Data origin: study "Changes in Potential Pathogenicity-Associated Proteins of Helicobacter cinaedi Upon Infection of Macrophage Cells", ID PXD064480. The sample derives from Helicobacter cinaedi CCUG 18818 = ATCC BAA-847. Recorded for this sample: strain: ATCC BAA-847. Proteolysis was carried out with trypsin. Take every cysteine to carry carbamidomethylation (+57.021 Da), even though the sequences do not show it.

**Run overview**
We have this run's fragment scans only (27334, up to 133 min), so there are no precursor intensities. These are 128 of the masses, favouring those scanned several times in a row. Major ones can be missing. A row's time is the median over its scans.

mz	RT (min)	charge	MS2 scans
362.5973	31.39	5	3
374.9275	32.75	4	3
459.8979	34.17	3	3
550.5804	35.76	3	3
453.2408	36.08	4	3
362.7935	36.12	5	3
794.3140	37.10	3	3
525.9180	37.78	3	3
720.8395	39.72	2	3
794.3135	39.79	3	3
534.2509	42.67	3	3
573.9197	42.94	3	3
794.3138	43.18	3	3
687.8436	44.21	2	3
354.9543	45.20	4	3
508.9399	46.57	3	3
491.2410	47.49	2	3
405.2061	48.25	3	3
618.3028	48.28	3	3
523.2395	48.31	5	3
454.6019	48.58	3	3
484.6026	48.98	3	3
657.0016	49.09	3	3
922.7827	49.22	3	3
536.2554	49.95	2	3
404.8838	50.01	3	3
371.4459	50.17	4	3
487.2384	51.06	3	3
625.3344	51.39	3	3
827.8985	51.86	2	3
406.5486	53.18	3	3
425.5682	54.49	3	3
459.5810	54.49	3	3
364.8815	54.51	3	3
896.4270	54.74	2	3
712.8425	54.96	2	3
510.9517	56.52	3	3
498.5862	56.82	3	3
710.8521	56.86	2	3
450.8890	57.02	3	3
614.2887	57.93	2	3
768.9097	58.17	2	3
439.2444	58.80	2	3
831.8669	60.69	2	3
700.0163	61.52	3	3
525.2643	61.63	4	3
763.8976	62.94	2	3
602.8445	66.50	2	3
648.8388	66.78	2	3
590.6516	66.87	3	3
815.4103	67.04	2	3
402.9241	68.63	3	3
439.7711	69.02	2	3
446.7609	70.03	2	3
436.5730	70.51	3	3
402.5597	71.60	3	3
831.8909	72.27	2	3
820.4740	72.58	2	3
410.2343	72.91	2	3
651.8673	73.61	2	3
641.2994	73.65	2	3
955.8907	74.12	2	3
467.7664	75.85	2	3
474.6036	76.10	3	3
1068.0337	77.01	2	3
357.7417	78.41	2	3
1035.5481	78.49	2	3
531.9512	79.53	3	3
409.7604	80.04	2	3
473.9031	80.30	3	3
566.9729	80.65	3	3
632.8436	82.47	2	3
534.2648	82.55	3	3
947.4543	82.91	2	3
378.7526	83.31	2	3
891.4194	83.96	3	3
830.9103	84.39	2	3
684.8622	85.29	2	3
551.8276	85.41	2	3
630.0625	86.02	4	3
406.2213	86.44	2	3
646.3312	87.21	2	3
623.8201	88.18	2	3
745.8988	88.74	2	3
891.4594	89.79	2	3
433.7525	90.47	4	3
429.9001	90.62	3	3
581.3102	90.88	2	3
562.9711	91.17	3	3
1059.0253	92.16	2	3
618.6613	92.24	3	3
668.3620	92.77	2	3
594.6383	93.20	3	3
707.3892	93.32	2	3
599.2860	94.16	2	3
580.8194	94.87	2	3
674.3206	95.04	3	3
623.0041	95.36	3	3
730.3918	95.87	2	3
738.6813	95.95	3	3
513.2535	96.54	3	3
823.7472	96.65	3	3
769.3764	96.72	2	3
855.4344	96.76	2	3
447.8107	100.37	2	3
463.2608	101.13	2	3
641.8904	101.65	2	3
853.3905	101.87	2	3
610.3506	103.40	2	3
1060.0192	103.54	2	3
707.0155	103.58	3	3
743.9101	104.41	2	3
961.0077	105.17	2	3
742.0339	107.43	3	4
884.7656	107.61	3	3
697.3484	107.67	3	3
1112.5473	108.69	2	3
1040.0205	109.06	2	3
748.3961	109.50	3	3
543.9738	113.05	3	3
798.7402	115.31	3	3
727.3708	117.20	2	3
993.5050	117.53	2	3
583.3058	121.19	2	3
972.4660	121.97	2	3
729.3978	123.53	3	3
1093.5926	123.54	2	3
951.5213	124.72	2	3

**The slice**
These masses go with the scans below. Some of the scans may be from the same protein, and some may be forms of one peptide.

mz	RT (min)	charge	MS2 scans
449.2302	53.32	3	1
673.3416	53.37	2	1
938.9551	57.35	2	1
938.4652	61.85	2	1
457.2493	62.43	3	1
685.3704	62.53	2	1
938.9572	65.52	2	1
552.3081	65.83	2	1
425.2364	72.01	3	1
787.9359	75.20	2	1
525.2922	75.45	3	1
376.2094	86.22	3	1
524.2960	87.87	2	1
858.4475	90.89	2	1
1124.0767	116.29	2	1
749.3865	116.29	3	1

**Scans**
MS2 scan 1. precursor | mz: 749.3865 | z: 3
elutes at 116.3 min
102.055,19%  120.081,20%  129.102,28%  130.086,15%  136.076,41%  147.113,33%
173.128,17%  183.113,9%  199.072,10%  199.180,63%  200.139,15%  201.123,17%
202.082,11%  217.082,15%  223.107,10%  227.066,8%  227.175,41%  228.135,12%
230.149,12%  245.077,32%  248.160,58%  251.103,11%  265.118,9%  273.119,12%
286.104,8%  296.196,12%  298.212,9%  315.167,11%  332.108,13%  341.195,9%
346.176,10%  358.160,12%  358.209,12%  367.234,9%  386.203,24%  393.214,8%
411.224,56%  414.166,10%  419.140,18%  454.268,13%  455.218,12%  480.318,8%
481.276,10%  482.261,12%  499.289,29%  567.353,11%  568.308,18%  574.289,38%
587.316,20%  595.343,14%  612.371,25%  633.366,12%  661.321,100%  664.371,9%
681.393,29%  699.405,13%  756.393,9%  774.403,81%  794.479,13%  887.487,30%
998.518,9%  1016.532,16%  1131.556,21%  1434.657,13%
Likeliest peptide: ILASNISISSEDELLSYYTK
How sure: 99%
Alternatives: none
Source protein: SurA N-terminal domain protein (HCBAA847_0159, A0AAI8MLA8)
Fragment ions: {"E immonium": 102.055, "y1-H2O": 129.102, "y1-NH3": 130.086, "Y immonium": 136.076, "y1": 147.113, "internal IS-CO": 173.128, "internal IS-H2O": 183.113, "internal SE-H2O": 199.072, "a2": 199.180, "internal NI-CO": 200.139, "internal IS": 201.123, "internal SN": 202.082, "internal SE": 217.082, "internal SY-CO": 223.107, "internal ED-H2O": 227.066, "b2": 227.175, "internal NI": 228.135, "y2-H2O": 230.149, "internal ED": 245.077, "y2": 248.160, "internal SY": 251.103, "internal YT": 265.118, "internal ASN": 273.119, "b3": 298.212, "internal SNI": 315.167, "internal SED": 332.108, "internal DEL": 358.160, "b4-H2O": 367.234, "internal LASN": 386.203, "y3-H2O": 393.214, "y3": 411.224, "internal SYY": 414.166, "internal SSED": 419.140, "b5-H2O": 481.276, "b5-NH3": 482.261, "b5": 499.289, "y4": 574.289, "b6-NH3": 595.343, "b6": 612.371, "y5": 661.321, "b7-H2O": 681.393, "b7": 699.405, "y6-H2O": 756.393, "y6": 774.403, "b8-H2O": 794.479, "y7": 887.487, "y8-H2O": 998.518, "y8": 1016.532, "y9": 1131.556, "y12": 1434.657}

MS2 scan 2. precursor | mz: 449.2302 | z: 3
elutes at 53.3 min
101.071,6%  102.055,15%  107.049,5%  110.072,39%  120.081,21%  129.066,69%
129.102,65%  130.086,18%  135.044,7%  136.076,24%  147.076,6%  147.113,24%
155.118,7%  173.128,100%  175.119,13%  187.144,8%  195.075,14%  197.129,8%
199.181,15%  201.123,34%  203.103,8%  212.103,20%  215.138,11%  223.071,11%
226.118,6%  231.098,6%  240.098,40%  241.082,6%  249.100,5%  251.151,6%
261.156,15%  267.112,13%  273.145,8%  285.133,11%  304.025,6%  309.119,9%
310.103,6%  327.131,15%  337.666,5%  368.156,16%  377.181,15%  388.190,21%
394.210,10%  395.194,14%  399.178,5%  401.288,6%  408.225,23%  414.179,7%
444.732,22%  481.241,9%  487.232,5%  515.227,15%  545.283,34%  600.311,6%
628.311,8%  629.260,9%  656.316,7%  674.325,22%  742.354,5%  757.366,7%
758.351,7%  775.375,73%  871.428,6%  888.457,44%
Likeliest peptide: EQSIITEHFNK
How sure: 99%
Alternatives: none
Source protein: SurA N-terminal domain protein (HCBAA847_0159, A0AAI8MLA8)
Fragment ions: {"Q immonium": 101.071, "a1": 102.055, "H immonium": 110.072, "F immonium": 120.081, "y1-H2O": 129.102, "y1-NH3": 130.086, "y1": 147.113, "internal SI-CO": 173.128, "internal IT-CO": 187.144, "internal IT-H2O": 197.129, "internal SI": 201.123, "internal TE-CO": 203.103, "internal IT": 215.138, "internal TE": 231.098, "b2-H2O": 240.098, "b2-NH3": 241.082, "y2": 261.156, "y4++": 273.145, "internal HF": 285.133, "b3-H2O": 327.131, "y5++": 337.666, "internal TEH": 368.156, "y6++": 388.190, "internal HFN": 399.178, "y3": 408.225, "internal EHF": 414.179, "y7++": 444.732, "internal ITEH": 481.241, "internal TEHF": 515.227, "y4": 545.283, "y10-NH3++": 600.311, "y5-H2O": 656.316, "y5": 674.325, "y6-H2O": 757.366, "y6-NH3": 758.351, "y6": 775.375, "y7-NH3": 871.428, "y7": 888.457}

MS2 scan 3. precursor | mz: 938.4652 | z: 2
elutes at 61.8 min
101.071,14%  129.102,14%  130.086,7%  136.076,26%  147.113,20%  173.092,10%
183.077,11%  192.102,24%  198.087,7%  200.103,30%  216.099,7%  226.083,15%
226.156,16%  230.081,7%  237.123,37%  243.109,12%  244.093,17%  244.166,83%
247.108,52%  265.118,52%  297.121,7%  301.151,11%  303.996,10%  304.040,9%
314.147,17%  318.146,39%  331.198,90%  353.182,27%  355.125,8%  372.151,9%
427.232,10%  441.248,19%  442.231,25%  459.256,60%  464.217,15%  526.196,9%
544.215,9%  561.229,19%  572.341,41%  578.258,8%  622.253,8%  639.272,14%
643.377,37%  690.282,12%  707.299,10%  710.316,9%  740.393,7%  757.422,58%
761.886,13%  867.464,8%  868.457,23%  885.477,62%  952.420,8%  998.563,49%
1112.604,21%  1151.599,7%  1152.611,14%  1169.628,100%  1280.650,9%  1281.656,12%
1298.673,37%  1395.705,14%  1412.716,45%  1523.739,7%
Likeliest peptide: YTAQNEGNLQNAIQSPK
How sure: 99%
Alternatives: none
Source protein: SurA N-terminal domain protein (HCBAA847_0159, A0AAI8MLA8)
Fragment ions: {"Q immonium": 101.071, "y1-H2O": 129.102, "y1-NH3": 130.086, "Y immonium": 136.076, "y1": 147.113, "internal TA": 173.092, "internal QS-H2O": 198.087, "internal AQ": 200.103, "internal QS": 216.099, "internal NE-H2O": 226.083, "y2-H2O": 226.156, "a2": 237.123, "internal QN": 243.109, "internal NE": 244.093, "y2": 244.166, "b2-H2O": 247.108, "b2": 265.118, "internal TAQ": 301.151, "internal AQN": 314.147, "b3-H2O": 318.146, "y3": 331.198, "internal QNE": 372.151, "internal LQNA": 427.232, "y4-H2O": 441.248, "y4-NH3": 442.231, "y4": 459.256, "b4": 464.217, "b5-NH3": 561.229, "y5": 572.341, "b5": 578.258, "y6": 643.377, "b6": 707.299, "y7-NH3": 740.393, "y7": 757.422, "y14-H2O++": 761.886, "y8-H2O": 867.464, "y8-NH3": 868.457, "y8": 885.477, "y9": 998.563, "y10": 1112.604, "y11-NH3": 1152.611, "y11": 1169.628, "y12-H2O": 1280.650, "y12-NH3": 1281.656, "y12": 1298.673, "y13": 1412.716, "y14-NH3": 1523.739}

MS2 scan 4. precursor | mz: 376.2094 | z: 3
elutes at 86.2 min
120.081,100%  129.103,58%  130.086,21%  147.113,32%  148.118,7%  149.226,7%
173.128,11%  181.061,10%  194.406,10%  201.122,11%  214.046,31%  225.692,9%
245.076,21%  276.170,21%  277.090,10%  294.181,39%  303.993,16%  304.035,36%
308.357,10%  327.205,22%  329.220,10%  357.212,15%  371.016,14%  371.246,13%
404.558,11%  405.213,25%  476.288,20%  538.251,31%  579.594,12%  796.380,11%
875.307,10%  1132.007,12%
Likeliest peptide: FKISIDEFK
How sure: 99%
Alternatives: none
Source protein: SurA N-terminal domain protein (HCBAA847_0159, A0AAI8MLA8)
Fragment ions: {"F immonium": 120.081, "y1-H2O": 129.103, "y1-NH3": 130.086, "y1": 147.113, "y1 M+1": 148.118, "internal IS-CO": 173.128, "internal IS": 201.122, "internal DE": 245.076, "b2": 276.170, "y2": 294.181, "internal KIS": 329.220, "b3-H2O": 371.246, "y3-H2O": 405.213, "b4": 476.288, "y4": 538.251}

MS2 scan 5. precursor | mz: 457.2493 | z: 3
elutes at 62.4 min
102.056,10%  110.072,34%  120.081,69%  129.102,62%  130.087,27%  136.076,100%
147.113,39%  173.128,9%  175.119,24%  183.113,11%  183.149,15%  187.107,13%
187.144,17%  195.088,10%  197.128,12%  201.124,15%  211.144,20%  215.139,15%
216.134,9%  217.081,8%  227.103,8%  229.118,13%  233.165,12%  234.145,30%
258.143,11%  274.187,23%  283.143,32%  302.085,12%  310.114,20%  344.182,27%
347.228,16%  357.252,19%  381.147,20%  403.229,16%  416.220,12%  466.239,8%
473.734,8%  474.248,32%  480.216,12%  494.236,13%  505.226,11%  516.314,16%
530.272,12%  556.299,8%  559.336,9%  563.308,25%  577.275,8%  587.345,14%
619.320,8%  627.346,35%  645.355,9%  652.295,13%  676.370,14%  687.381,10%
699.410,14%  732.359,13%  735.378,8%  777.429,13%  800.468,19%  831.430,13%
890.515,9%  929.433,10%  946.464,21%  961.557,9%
Likeliest peptide: VN(deam)GHAITLSEISK
How sure: 95%
Alternatives: none
Source protein: SurA N-terminal domain protein (HCBAA847_0159, A0AAI8MLA8)
Fragment ions: {"E immonium": 102.056, "H immonium": 110.072, "y1-H2O": 129.102, "y1-NH3": 130.087, "y1": 147.113, "a2": 187.107, "y2-H2O": 216.134, "y2": 234.145, "y3": 347.228, "b5": 480.216, "y5": 563.308, "y7": 777.429, "y8": 890.515, "y9": 961.557}

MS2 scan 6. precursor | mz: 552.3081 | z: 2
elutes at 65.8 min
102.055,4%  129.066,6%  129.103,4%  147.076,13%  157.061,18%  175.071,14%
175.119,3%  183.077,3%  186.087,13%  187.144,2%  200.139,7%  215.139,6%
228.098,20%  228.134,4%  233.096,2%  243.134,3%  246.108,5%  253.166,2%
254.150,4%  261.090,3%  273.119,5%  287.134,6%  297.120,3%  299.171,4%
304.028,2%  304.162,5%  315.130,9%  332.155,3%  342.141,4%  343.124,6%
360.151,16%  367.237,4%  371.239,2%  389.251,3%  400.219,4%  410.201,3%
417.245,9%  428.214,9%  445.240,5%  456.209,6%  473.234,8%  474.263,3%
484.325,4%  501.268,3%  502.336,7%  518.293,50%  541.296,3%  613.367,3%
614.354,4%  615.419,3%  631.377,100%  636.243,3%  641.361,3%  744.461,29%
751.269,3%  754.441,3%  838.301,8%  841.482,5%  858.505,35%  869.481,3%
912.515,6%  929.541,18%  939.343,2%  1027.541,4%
Likeliest peptide: SSANIITLRE
How sure: 99%
Alternatives: none
Source protein: SurA N-terminal domain protein (HCBAA847_0159, A0AAI8MLA8)
Fragment ions: {"E immonium": 102.055, "a2": 147.076, "b2-H2O": 157.061, "b2": 175.071, "internal AN": 186.087, "internal IT-CO": 187.144, "internal NI-CO": 200.139, "internal IT": 215.139, "b3-H2O": 228.098, "internal NI": 228.134, "b3": 246.108, "internal SAN": 273.119, "y2-NH3": 287.134, "internal ANI": 299.171, "y2": 304.162, "a4": 332.155, "b4-H2O": 342.141, "b4-NH3": 343.124, "b4": 360.151, "internal TLR": 371.239, "y3-NH3": 400.219, "y3": 417.245, "a5": 445.240, "b5-NH3": 456.209, "b5": 473.234, "internal ITLR": 484.325, "y4-NH3": 501.268, "y4": 518.293, "y5-H2O": 613.367, "y5-NH3": 614.354, "y5": 631.377, "y6": 744.461, "y7-NH3": 841.482, "y7": 858.505, "y8-NH3": 912.515, "y8": 929.541}

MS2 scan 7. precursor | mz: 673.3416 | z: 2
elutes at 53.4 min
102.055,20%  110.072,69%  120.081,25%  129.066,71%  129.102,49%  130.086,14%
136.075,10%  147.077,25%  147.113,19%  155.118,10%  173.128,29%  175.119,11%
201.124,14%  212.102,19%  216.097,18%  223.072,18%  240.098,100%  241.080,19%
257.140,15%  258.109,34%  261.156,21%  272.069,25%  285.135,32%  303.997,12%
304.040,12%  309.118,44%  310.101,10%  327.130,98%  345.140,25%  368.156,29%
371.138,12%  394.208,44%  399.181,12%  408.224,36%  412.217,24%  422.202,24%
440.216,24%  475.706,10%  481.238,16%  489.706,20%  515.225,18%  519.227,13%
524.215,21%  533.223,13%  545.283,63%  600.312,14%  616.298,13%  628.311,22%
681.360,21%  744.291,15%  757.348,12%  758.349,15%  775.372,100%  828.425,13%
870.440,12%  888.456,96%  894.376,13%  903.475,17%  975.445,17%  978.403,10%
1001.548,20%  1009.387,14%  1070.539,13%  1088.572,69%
The same neutral mass as scan 2, at another charge and at about the same time. Recurring here: that scan's y1, y2, y3, y4, y6 and y7.
Likeliest peptide: EQSIITEHFNK
How sure: 99%
Alternatives: none
Source protein: SurA N-terminal domain protein (HCBAA847_0159, A0AAI8MLA8)
Fragment ions: {"a1": 102.055, "H immonium": 110.072, "F immonium": 120.081, "y1-H2O": 129.102, "y1-NH3": 130.086, "y1": 147.113, "internal SI-CO": 173.128, "internal SI": 201.124, "internal QS": 216.097, "b2-H2O": 240.098, "b2-NH3": 241.080, "internal HF-CO": 257.140, "b2": 258.109, "y2": 261.156, "internal HF": 285.135, "b3-H2O": 327.130, "b3": 345.140, "internal TEH": 368.156, "y3": 408.224, "b4-H2O": 440.216, "internal ITEH": 481.238, "internal TEHF": 515.225, "y4": 545.283, "y10-NH3++": 600.312, "y6-NH3": 758.349, "y6": 775.372, "y7-H2O": 870.440, "y7": 888.456, "y8": 1001.548, "y9": 1088.572}

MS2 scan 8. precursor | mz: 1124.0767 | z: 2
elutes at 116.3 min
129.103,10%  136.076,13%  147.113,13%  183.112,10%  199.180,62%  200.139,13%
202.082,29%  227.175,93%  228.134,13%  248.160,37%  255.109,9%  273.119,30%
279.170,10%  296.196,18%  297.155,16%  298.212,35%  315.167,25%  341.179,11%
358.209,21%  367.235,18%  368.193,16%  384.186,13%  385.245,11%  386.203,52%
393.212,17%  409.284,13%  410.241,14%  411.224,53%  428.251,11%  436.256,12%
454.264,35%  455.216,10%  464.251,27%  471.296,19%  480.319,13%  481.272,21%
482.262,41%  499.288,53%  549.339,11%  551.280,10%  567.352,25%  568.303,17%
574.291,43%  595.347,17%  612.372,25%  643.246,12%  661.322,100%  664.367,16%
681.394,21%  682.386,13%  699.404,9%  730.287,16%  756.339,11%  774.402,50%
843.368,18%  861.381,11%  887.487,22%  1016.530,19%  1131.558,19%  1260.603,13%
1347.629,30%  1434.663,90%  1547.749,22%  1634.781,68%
Likeliest peptide: ILASNISISSEDELLSYYTK at M+1
How sure: 99%
Alternatives: none
Source protein: SurA N-terminal domain protein (HCBAA847_0159, A0AAI8MLA8)
Fragment ions: {"y1-H2O": 129.103, "Y immonium": 136.076, "y1": 147.113, "a2": 199.180, "internal NI-CO": 200.139, "internal SN": 202.082, "b2": 227.175, "internal NI": 228.134, "y2": 248.160, "internal ASN-H2O": 255.109, "internal ASN": 273.119, "internal SNI-H2O": 297.155, "b3": 298.212, "internal SNI": 315.167, "b4-H2O": 367.235, "b4": 385.245, "internal LASN": 386.203, "y3-H2O": 393.212, "y3": 411.224, "internal NISI": 428.251, "b5-H2O": 481.272, "b5-NH3": 482.262, "b5": 499.288, "y4": 574.291, "b6-NH3": 595.347, "b6": 612.372, "y5": 661.322, "b7-H2O": 681.394, "b7": 699.404, "y6": 774.402, "y7": 887.487, "y8": 1016.530, "y9": 1131.558, "y10": 1260.603, "y11": 1347.629, "y12": 1434.663, "y13": 1547.749, "y14": 1634.781}

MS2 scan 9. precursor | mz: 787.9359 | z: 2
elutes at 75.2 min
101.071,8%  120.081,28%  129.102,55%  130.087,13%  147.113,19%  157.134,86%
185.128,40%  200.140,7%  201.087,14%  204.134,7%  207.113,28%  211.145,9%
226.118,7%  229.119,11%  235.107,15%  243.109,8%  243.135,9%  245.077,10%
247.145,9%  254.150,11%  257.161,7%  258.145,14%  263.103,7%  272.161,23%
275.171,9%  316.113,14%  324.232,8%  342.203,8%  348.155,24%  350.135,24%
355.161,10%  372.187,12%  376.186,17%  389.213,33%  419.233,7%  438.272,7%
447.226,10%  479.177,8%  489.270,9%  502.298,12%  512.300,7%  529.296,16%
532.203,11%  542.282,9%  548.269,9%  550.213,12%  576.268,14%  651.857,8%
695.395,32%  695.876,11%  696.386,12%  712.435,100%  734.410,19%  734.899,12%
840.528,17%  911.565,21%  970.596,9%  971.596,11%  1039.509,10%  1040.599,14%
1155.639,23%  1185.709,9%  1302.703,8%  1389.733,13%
Likeliest peptide: AISFDEAKPLINQK at M+1
How sure: 99%
Alternatives: none
Source protein: SurA N-terminal domain protein (HCBAA847_0159, A0AAI8MLA8)
Fragment ions: {"Q immonium": 101.071, "F immonium": 120.081, "y1-H2O": 129.102, "y1-NH3": 130.087, "y1": 147.113, "a2": 157.134, "b2": 185.128, "internal AK": 200.140, "internal EA": 201.087, "internal SF-CO": 207.113, "internal PL": 211.145, "internal SF": 235.107, "internal NQ": 243.109, "internal DE": 245.077, "b3-H2O": 254.150, "y2-H2O": 257.161, "y2-NH3": 258.145, "internal FD": 263.103, "b3": 272.161, "y2": 275.171, "internal DEA": 316.113, "internal SFD": 350.135, "y3-NH3": 372.187, "y3": 389.213, "b4": 419.233, "internal PLIN": 438.272, "internal SFDE": 479.177, "y4": 502.298, "y9-NH3++": 512.300, "y11++": 651.857, "y6": 712.435, "y7": 840.528, "y8": 911.565, "y9": 1040.599, "y10": 1155.639, "y11": 1302.703, "y12": 1389.733}

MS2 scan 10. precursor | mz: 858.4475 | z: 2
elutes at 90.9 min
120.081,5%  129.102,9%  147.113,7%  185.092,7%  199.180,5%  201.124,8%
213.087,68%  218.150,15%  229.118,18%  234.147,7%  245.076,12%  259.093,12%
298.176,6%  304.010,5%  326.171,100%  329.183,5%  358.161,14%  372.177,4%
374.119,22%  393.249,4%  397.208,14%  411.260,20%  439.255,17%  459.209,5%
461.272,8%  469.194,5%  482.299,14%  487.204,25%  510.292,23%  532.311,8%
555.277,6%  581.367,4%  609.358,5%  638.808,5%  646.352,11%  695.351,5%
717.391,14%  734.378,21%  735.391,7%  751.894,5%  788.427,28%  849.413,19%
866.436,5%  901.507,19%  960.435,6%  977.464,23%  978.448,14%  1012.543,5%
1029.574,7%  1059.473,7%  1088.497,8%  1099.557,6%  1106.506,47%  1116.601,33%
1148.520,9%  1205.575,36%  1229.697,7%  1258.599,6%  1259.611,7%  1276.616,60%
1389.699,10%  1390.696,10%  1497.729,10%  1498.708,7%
Likeliest peptide: IDEEISQIAANANLSK
How sure: 99%
Alternatives: none
Source protein: SurA N-terminal domain protein (HCBAA847_0159, A0AAI8MLA8)
Fragment ions: {"y1-H2O": 129.102, "y1": 147.113, "a2": 201.124, "b2": 229.118, "y2": 234.147, "internal ISQ": 329.183, "b3": 358.161, "internal EEI": 372.177, "internal DEE": 374.119, "a4": 459.209, "y4": 461.272, "b4-H2O": 469.194, "b4": 487.204, "y5": 532.311, "y6": 646.352, "y7": 717.391, "y14-H2O++": 735.391, "y8": 788.427, "y9": 901.507, "y10-NH3": 1012.543, "y10": 1029.574, "y11": 1116.601, "y12": 1229.697}

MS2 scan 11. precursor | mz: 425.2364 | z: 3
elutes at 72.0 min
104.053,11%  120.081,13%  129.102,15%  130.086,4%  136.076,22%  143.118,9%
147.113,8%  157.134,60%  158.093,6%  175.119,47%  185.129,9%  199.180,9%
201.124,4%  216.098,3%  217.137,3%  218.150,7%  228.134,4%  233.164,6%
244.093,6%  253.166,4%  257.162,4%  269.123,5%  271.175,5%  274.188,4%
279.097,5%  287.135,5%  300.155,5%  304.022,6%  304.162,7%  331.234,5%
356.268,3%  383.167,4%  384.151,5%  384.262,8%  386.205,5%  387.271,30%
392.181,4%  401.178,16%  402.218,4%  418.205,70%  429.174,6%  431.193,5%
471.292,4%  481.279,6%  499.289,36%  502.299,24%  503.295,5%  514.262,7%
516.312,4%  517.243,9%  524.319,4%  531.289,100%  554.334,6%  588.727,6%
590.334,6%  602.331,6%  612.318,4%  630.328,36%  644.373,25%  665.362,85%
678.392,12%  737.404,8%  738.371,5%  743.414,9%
Likeliest peptide: KAAIDMLINER
How sure: 99%
Alternatives: none
Source protein: SurA N-terminal domain protein (HCBAA847_0159, A0AAI8MLA8)
Fragment ions: {"M immonium": 104.053, "internal AI-CO": 157.134, "y1-NH3": 158.093, "y1": 175.119, "internal AI": 185.129, "internal NE-CO": 216.098, "internal IN": 228.134, "internal NE": 244.093, "b3-H2O": 253.166, "b3": 271.175, "y2-NH3": 287.135, "internal AID": 300.155, "y2": 304.162, "a4": 356.268, "b4": 384.262, "y3-NH3": 401.178, "y3": 418.205, "internal AIDM": 431.193, "a5": 471.292, "b5-H2O": 481.279, "b5": 499.289, "y4-NH3": 514.262, "y4": 531.289, "a6": 602.331, "b6-H2O": 612.318, "b6": 630.328, "y5": 644.373, "b7": 743.414}

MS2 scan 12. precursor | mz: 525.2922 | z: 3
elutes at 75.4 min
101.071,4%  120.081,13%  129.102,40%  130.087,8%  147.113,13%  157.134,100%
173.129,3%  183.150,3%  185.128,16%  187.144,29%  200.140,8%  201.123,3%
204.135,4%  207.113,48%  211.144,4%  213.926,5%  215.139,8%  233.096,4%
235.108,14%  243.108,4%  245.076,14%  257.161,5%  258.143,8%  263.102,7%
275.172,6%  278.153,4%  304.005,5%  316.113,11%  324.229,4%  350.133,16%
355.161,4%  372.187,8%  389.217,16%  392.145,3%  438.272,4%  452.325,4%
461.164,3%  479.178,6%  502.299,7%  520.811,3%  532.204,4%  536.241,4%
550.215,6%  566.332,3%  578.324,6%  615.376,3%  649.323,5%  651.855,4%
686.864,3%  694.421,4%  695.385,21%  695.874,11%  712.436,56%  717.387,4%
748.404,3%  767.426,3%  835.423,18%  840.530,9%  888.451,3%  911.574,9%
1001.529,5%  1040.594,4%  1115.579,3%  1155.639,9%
Likeliest peptide: AISFDEAKPLINQK
How sure: 99%
Alternatives: none
Source protein: SurA N-terminal domain protein (HCBAA847_0159, A0AAI8MLA8)
Fragment ions: {"Q immonium": 101.071, "F immonium": 120.081, "y1-H2O": 129.102, "y1-NH3": 130.087, "y1": 147.113, "a2": 157.134, "internal IS-CO": 173.129, "internal PL-CO": 183.150, "b2": 185.128, "internal AK": 200.140, "internal IS": 201.123, "internal SF-CO": 207.113, "internal PL": 211.144, "internal SF": 235.108, "internal NQ": 243.108, "internal DE": 245.076, "y2-H2O": 257.161, "y2-NH3": 258.143, "internal FD": 263.102, "y2": 275.172, "internal DEA": 316.113, "internal PLI": 324.229, "internal SFD": 350.133, "y3-NH3": 372.187, "y3": 389.217, "internal FDE": 392.145, "internal PLIN": 438.272, "internal KPLI": 452.325, "internal SFDE": 479.178, "y4": 502.299, "y9++": 520.811, "internal PLINQ": 566.332, "y10++": 578.324, "y5": 615.376, "y11++": 651.855, "y12-NH3++": 686.864, "y12++": 695.385, "y6": 712.436, "y7": 840.530, "y8": 911.574, "y9": 1040.594, "y10": 1155.639}

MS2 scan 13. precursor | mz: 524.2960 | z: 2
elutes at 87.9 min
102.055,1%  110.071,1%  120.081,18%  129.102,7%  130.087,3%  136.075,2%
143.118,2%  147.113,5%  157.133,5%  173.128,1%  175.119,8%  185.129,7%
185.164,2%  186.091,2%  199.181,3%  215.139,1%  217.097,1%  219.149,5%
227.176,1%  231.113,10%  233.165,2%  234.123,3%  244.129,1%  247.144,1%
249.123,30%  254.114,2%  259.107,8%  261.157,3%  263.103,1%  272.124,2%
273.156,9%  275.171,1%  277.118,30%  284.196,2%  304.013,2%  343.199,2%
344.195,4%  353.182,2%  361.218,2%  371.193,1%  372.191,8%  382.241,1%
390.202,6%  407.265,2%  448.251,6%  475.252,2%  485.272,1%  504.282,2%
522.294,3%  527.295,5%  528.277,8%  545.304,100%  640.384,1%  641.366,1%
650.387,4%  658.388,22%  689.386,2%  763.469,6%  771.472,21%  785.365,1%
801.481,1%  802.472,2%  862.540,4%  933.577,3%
Likeliest peptide: EFLLPSSVR
How sure: 99%
Alternatives: none
Source protein: SurA N-terminal domain protein (HCBAA847_0159, A0AAI8MLA8)
Fragment ions: {"a1": 102.055, "F immonium": 120.081, "y1": 175.119, "internal LL-CO": 199.181, "internal LL": 227.176, "a2": 249.123, "internal PSS-H2O": 254.114, "b2-H2O": 259.107, "internal PSS": 272.124, "y5++": 273.156, "b2": 277.118, "y3-NH3": 344.195, "y3": 361.218, "internal PSSV": 371.193, "b3-H2O": 372.191, "b3": 390.202, "y4": 448.251, "b4-H2O": 485.272, "y5-H2O": 527.295, "y5-NH3": 528.277, "y5": 545.304, "y6-H2O": 640.384, "y6-NH3": 641.366, "y6": 658.388, "y7": 771.472}
Probable second peptide in the scan: IAVLKDFLK (2+, m/z 523.83): y1 147.113, b2 185.129, b3 284.196, y3 407.265, y4 522.294, y5 650.387, y6 763.469, y7 862.540, y8 933.577

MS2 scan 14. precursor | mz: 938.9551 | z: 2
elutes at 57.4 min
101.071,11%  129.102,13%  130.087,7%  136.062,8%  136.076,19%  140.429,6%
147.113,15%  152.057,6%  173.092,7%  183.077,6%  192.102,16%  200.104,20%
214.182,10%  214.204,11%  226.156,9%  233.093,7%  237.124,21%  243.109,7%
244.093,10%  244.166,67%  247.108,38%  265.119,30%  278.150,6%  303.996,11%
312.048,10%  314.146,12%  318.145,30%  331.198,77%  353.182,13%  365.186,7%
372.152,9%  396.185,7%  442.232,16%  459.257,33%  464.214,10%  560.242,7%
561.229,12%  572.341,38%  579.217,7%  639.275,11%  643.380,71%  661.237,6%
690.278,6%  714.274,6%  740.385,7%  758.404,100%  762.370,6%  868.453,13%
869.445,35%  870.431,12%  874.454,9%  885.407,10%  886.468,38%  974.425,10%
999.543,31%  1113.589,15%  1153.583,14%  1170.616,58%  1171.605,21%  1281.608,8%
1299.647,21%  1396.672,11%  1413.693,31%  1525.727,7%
Relative to scan 3, this peptide measures about 0.98 Da heavier. Shared peaks include that scan's b2, b4, y1, y2, y3, y4, y5 and y6. Shifted by that mass: that scan's y7 to 758.404, y8 to 886.468, y9 to 999.543, y10 to 1113.589, y11 to 1170.616.
Likeliest peptide: YTAQNEGNLQN(deam)AIQSPK
How sure: 99%
Alternatives: none
Source protein: SurA N-terminal domain protein (HCBAA847_0159, A0AAI8MLA8)
Fragment ions: {"Q immonium": 101.071, "y1-H2O": 129.102, "y1-NH3": 130.087, "Y immonium": 136.076, "y1": 147.113, "internal TA": 173.092, "internal AQ": 200.104, "y2-H2O": 226.156, "a2": 237.124, "internal QN": 243.109, "internal NE": 244.093, "y2": 244.166, "b2-H2O": 247.108, "b2": 265.119, "internal AQN": 314.146, "b3-H2O": 318.145, "y3": 331.198, "internal QNE": 372.152, "y4-NH3": 442.232, "y4": 459.257, "b4": 464.214, "b5-H2O": 560.242, "b5-NH3": 561.229, "y5": 572.341, "y6": 643.380, "b6-NH3": 690.278, "y7-H2O": 740.385, "y7": 758.404, "y14-H2O++": 762.370, "y8-H2O": 868.453, "y8-NH3": 869.445, "y8": 886.468, "b9-NH3": 974.425, "y9": 999.543, "y10": 1113.589, "y11-NH3": 1153.583, "y11": 1170.616, "y12": 1299.647, "y13-NH3": 1396.672, "y13": 1413.693}

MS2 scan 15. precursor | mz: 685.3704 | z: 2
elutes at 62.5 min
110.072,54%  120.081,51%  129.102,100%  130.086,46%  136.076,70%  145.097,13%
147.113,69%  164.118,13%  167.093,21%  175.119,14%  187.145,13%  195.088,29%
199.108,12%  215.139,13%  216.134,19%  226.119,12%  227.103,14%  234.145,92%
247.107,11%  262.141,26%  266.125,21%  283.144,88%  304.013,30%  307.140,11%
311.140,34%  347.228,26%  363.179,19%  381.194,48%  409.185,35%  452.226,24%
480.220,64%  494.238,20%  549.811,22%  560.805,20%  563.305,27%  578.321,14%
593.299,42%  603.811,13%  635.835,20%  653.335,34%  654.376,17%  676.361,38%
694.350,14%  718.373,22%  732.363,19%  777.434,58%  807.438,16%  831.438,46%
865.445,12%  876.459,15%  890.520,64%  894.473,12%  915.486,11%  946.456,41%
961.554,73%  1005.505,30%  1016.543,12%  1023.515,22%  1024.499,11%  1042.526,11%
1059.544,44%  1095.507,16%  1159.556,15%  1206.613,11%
The same neutral mass as scan 5, in a different charge state and at about the same time. The peaks in common include that scan's b5, y1, y2, y3, y5, y7, y8 and y9.
Likeliest peptide: VN(deam)GHAITLSEISK
How sure: 99%
Alternatives: none
Source protein: SurA N-terminal domain protein (HCBAA847_0159, A0AAI8MLA8)
Fragment ions: {"H immonium": 110.072, "y1-H2O": 129.102, "y1-NH3": 130.086, "y1": 147.113, "internal GH-CO": 167.093, "internal IT-CO": 187.145, "internal GH": 195.088, "internal IT": 215.139, "y2-H2O": 216.134, "y2": 234.145, "internal GHA": 266.125, "y3": 347.228, "b4": 409.185, "a5": 452.226, "b5": 480.220, "y10++": 549.811, "y5": 563.305, "y11++": 578.321, "b6": 593.299, "b12-NH3++": 603.811, "y12++": 635.835, "prec-H2O++": 676.361, "b7": 694.350, "y7": 777.434, "b8": 807.438, "b9-H2O": 876.459, "y8": 890.520, "b9": 894.473, "y9": 961.554, "b10-H2O": 1005.505, "b10": 1023.515, "b12-NH3": 1206.613}

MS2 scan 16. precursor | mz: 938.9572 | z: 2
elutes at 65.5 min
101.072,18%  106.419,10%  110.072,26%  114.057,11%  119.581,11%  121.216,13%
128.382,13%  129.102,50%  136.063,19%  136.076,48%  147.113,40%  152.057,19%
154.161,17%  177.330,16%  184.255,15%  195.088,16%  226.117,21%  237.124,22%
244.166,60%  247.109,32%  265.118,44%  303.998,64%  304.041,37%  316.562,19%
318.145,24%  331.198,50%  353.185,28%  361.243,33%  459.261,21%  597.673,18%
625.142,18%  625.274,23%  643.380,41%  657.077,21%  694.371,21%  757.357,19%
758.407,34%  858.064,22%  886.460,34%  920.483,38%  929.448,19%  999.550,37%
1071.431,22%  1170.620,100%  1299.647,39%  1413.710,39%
Same precursor as scan 14, but 8 min later. Recurring here: that scan's y4, y6, y7, y8, y9, y11, y12 and y13.
Likeliest peptide: YTAQNEGNLQN(deam)AIQSPK
How sure: 99%
Alternatives: none
Source protein: SurA N-terminal domain protein (HCBAA847_0159, A0AAI8MLA8)
Fragment ions: {"Q immonium": 101.072, "y1-H2O": 129.102, "Y immonium": 136.076, "y1": 147.113, "a2": 237.124, "y2": 244.166, "b2-H2O": 247.109, "b2": 265.118, "b3-H2O": 318.145, "y3": 331.198, "y4": 459.261, "y6": 643.380, "y7": 758.407, "y8": 886.460, "y9": 999.550, "y11": 1170.620, "y12": 1299.647, "y13": 1413.710}

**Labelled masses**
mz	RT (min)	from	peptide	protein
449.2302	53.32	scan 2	EQSIITEHFNK	SurA N-terminal domain protein (A0AAI8MLA8)
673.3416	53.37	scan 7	EQSIITEHFNK	SurA N-terminal domain protein (A0AAI8MLA8)
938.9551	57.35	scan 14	YTAQNEGNLQN(deam)AIQSPK	SurA N-terminal domain protein (A0AAI8MLA8)
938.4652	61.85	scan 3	YTAQNEGNLQNAIQSPK	SurA N-terminal domain protein (A0AAI8MLA8)
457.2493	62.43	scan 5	VN(deam)GHAITLSEISK	SurA N-terminal domain protein (A0AAI8MLA8)
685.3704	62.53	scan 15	VN(deam)GHAITLSEISK	SurA N-terminal domain protein (A0AAI8MLA8)
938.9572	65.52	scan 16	YTAQNEGNLQN(deam)AIQSPK	SurA N-terminal domain protein (A0AAI8MLA8)
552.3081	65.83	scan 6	SSANIITLRE	SurA N-terminal domain protein (A0AAI8MLA8)
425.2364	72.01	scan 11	KAAIDMLINER	SurA N-terminal domain protein (A0AAI8MLA8)
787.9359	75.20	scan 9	AISFDEAKPLINQK at M+1	SurA N-terminal domain protein (A0AAI8MLA8)
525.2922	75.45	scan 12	AISFDEAKPLINQK	SurA N-terminal domain protein (A0AAI8MLA8)
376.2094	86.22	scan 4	FKISIDEFK	SurA N-terminal domain protein (A0AAI8MLA8)
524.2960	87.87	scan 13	EFLLPSSVR	SurA N-terminal domain protein (A0AAI8MLA8)
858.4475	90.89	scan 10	IDEEISQIAANANLSK	SurA N-terminal domain protein (A0AAI8MLA8)
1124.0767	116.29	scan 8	ILASNISISSEDELLSYYTK at M+1	SurA N-terminal domain protein (A0AAI8MLA8)
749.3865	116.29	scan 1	ILASNISISSEDELLSYYTK	SurA N-terminal domain protein (A0AAI8MLA8)

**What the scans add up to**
- Scans 1, 2, 3, 4, 5, 6, 7, 8, 9, 10, 11, 12, 13, 14, 15 and 16: 10 peptides of SurA N-terminal domain protein (HCBAA847_0159, A0AAI8MLA8). These scans cover residues 27-39, 49-59, 68-92, 126-145, 149-157, 161-177, 235-248, 254-264 and 267-276 of its 276 residues.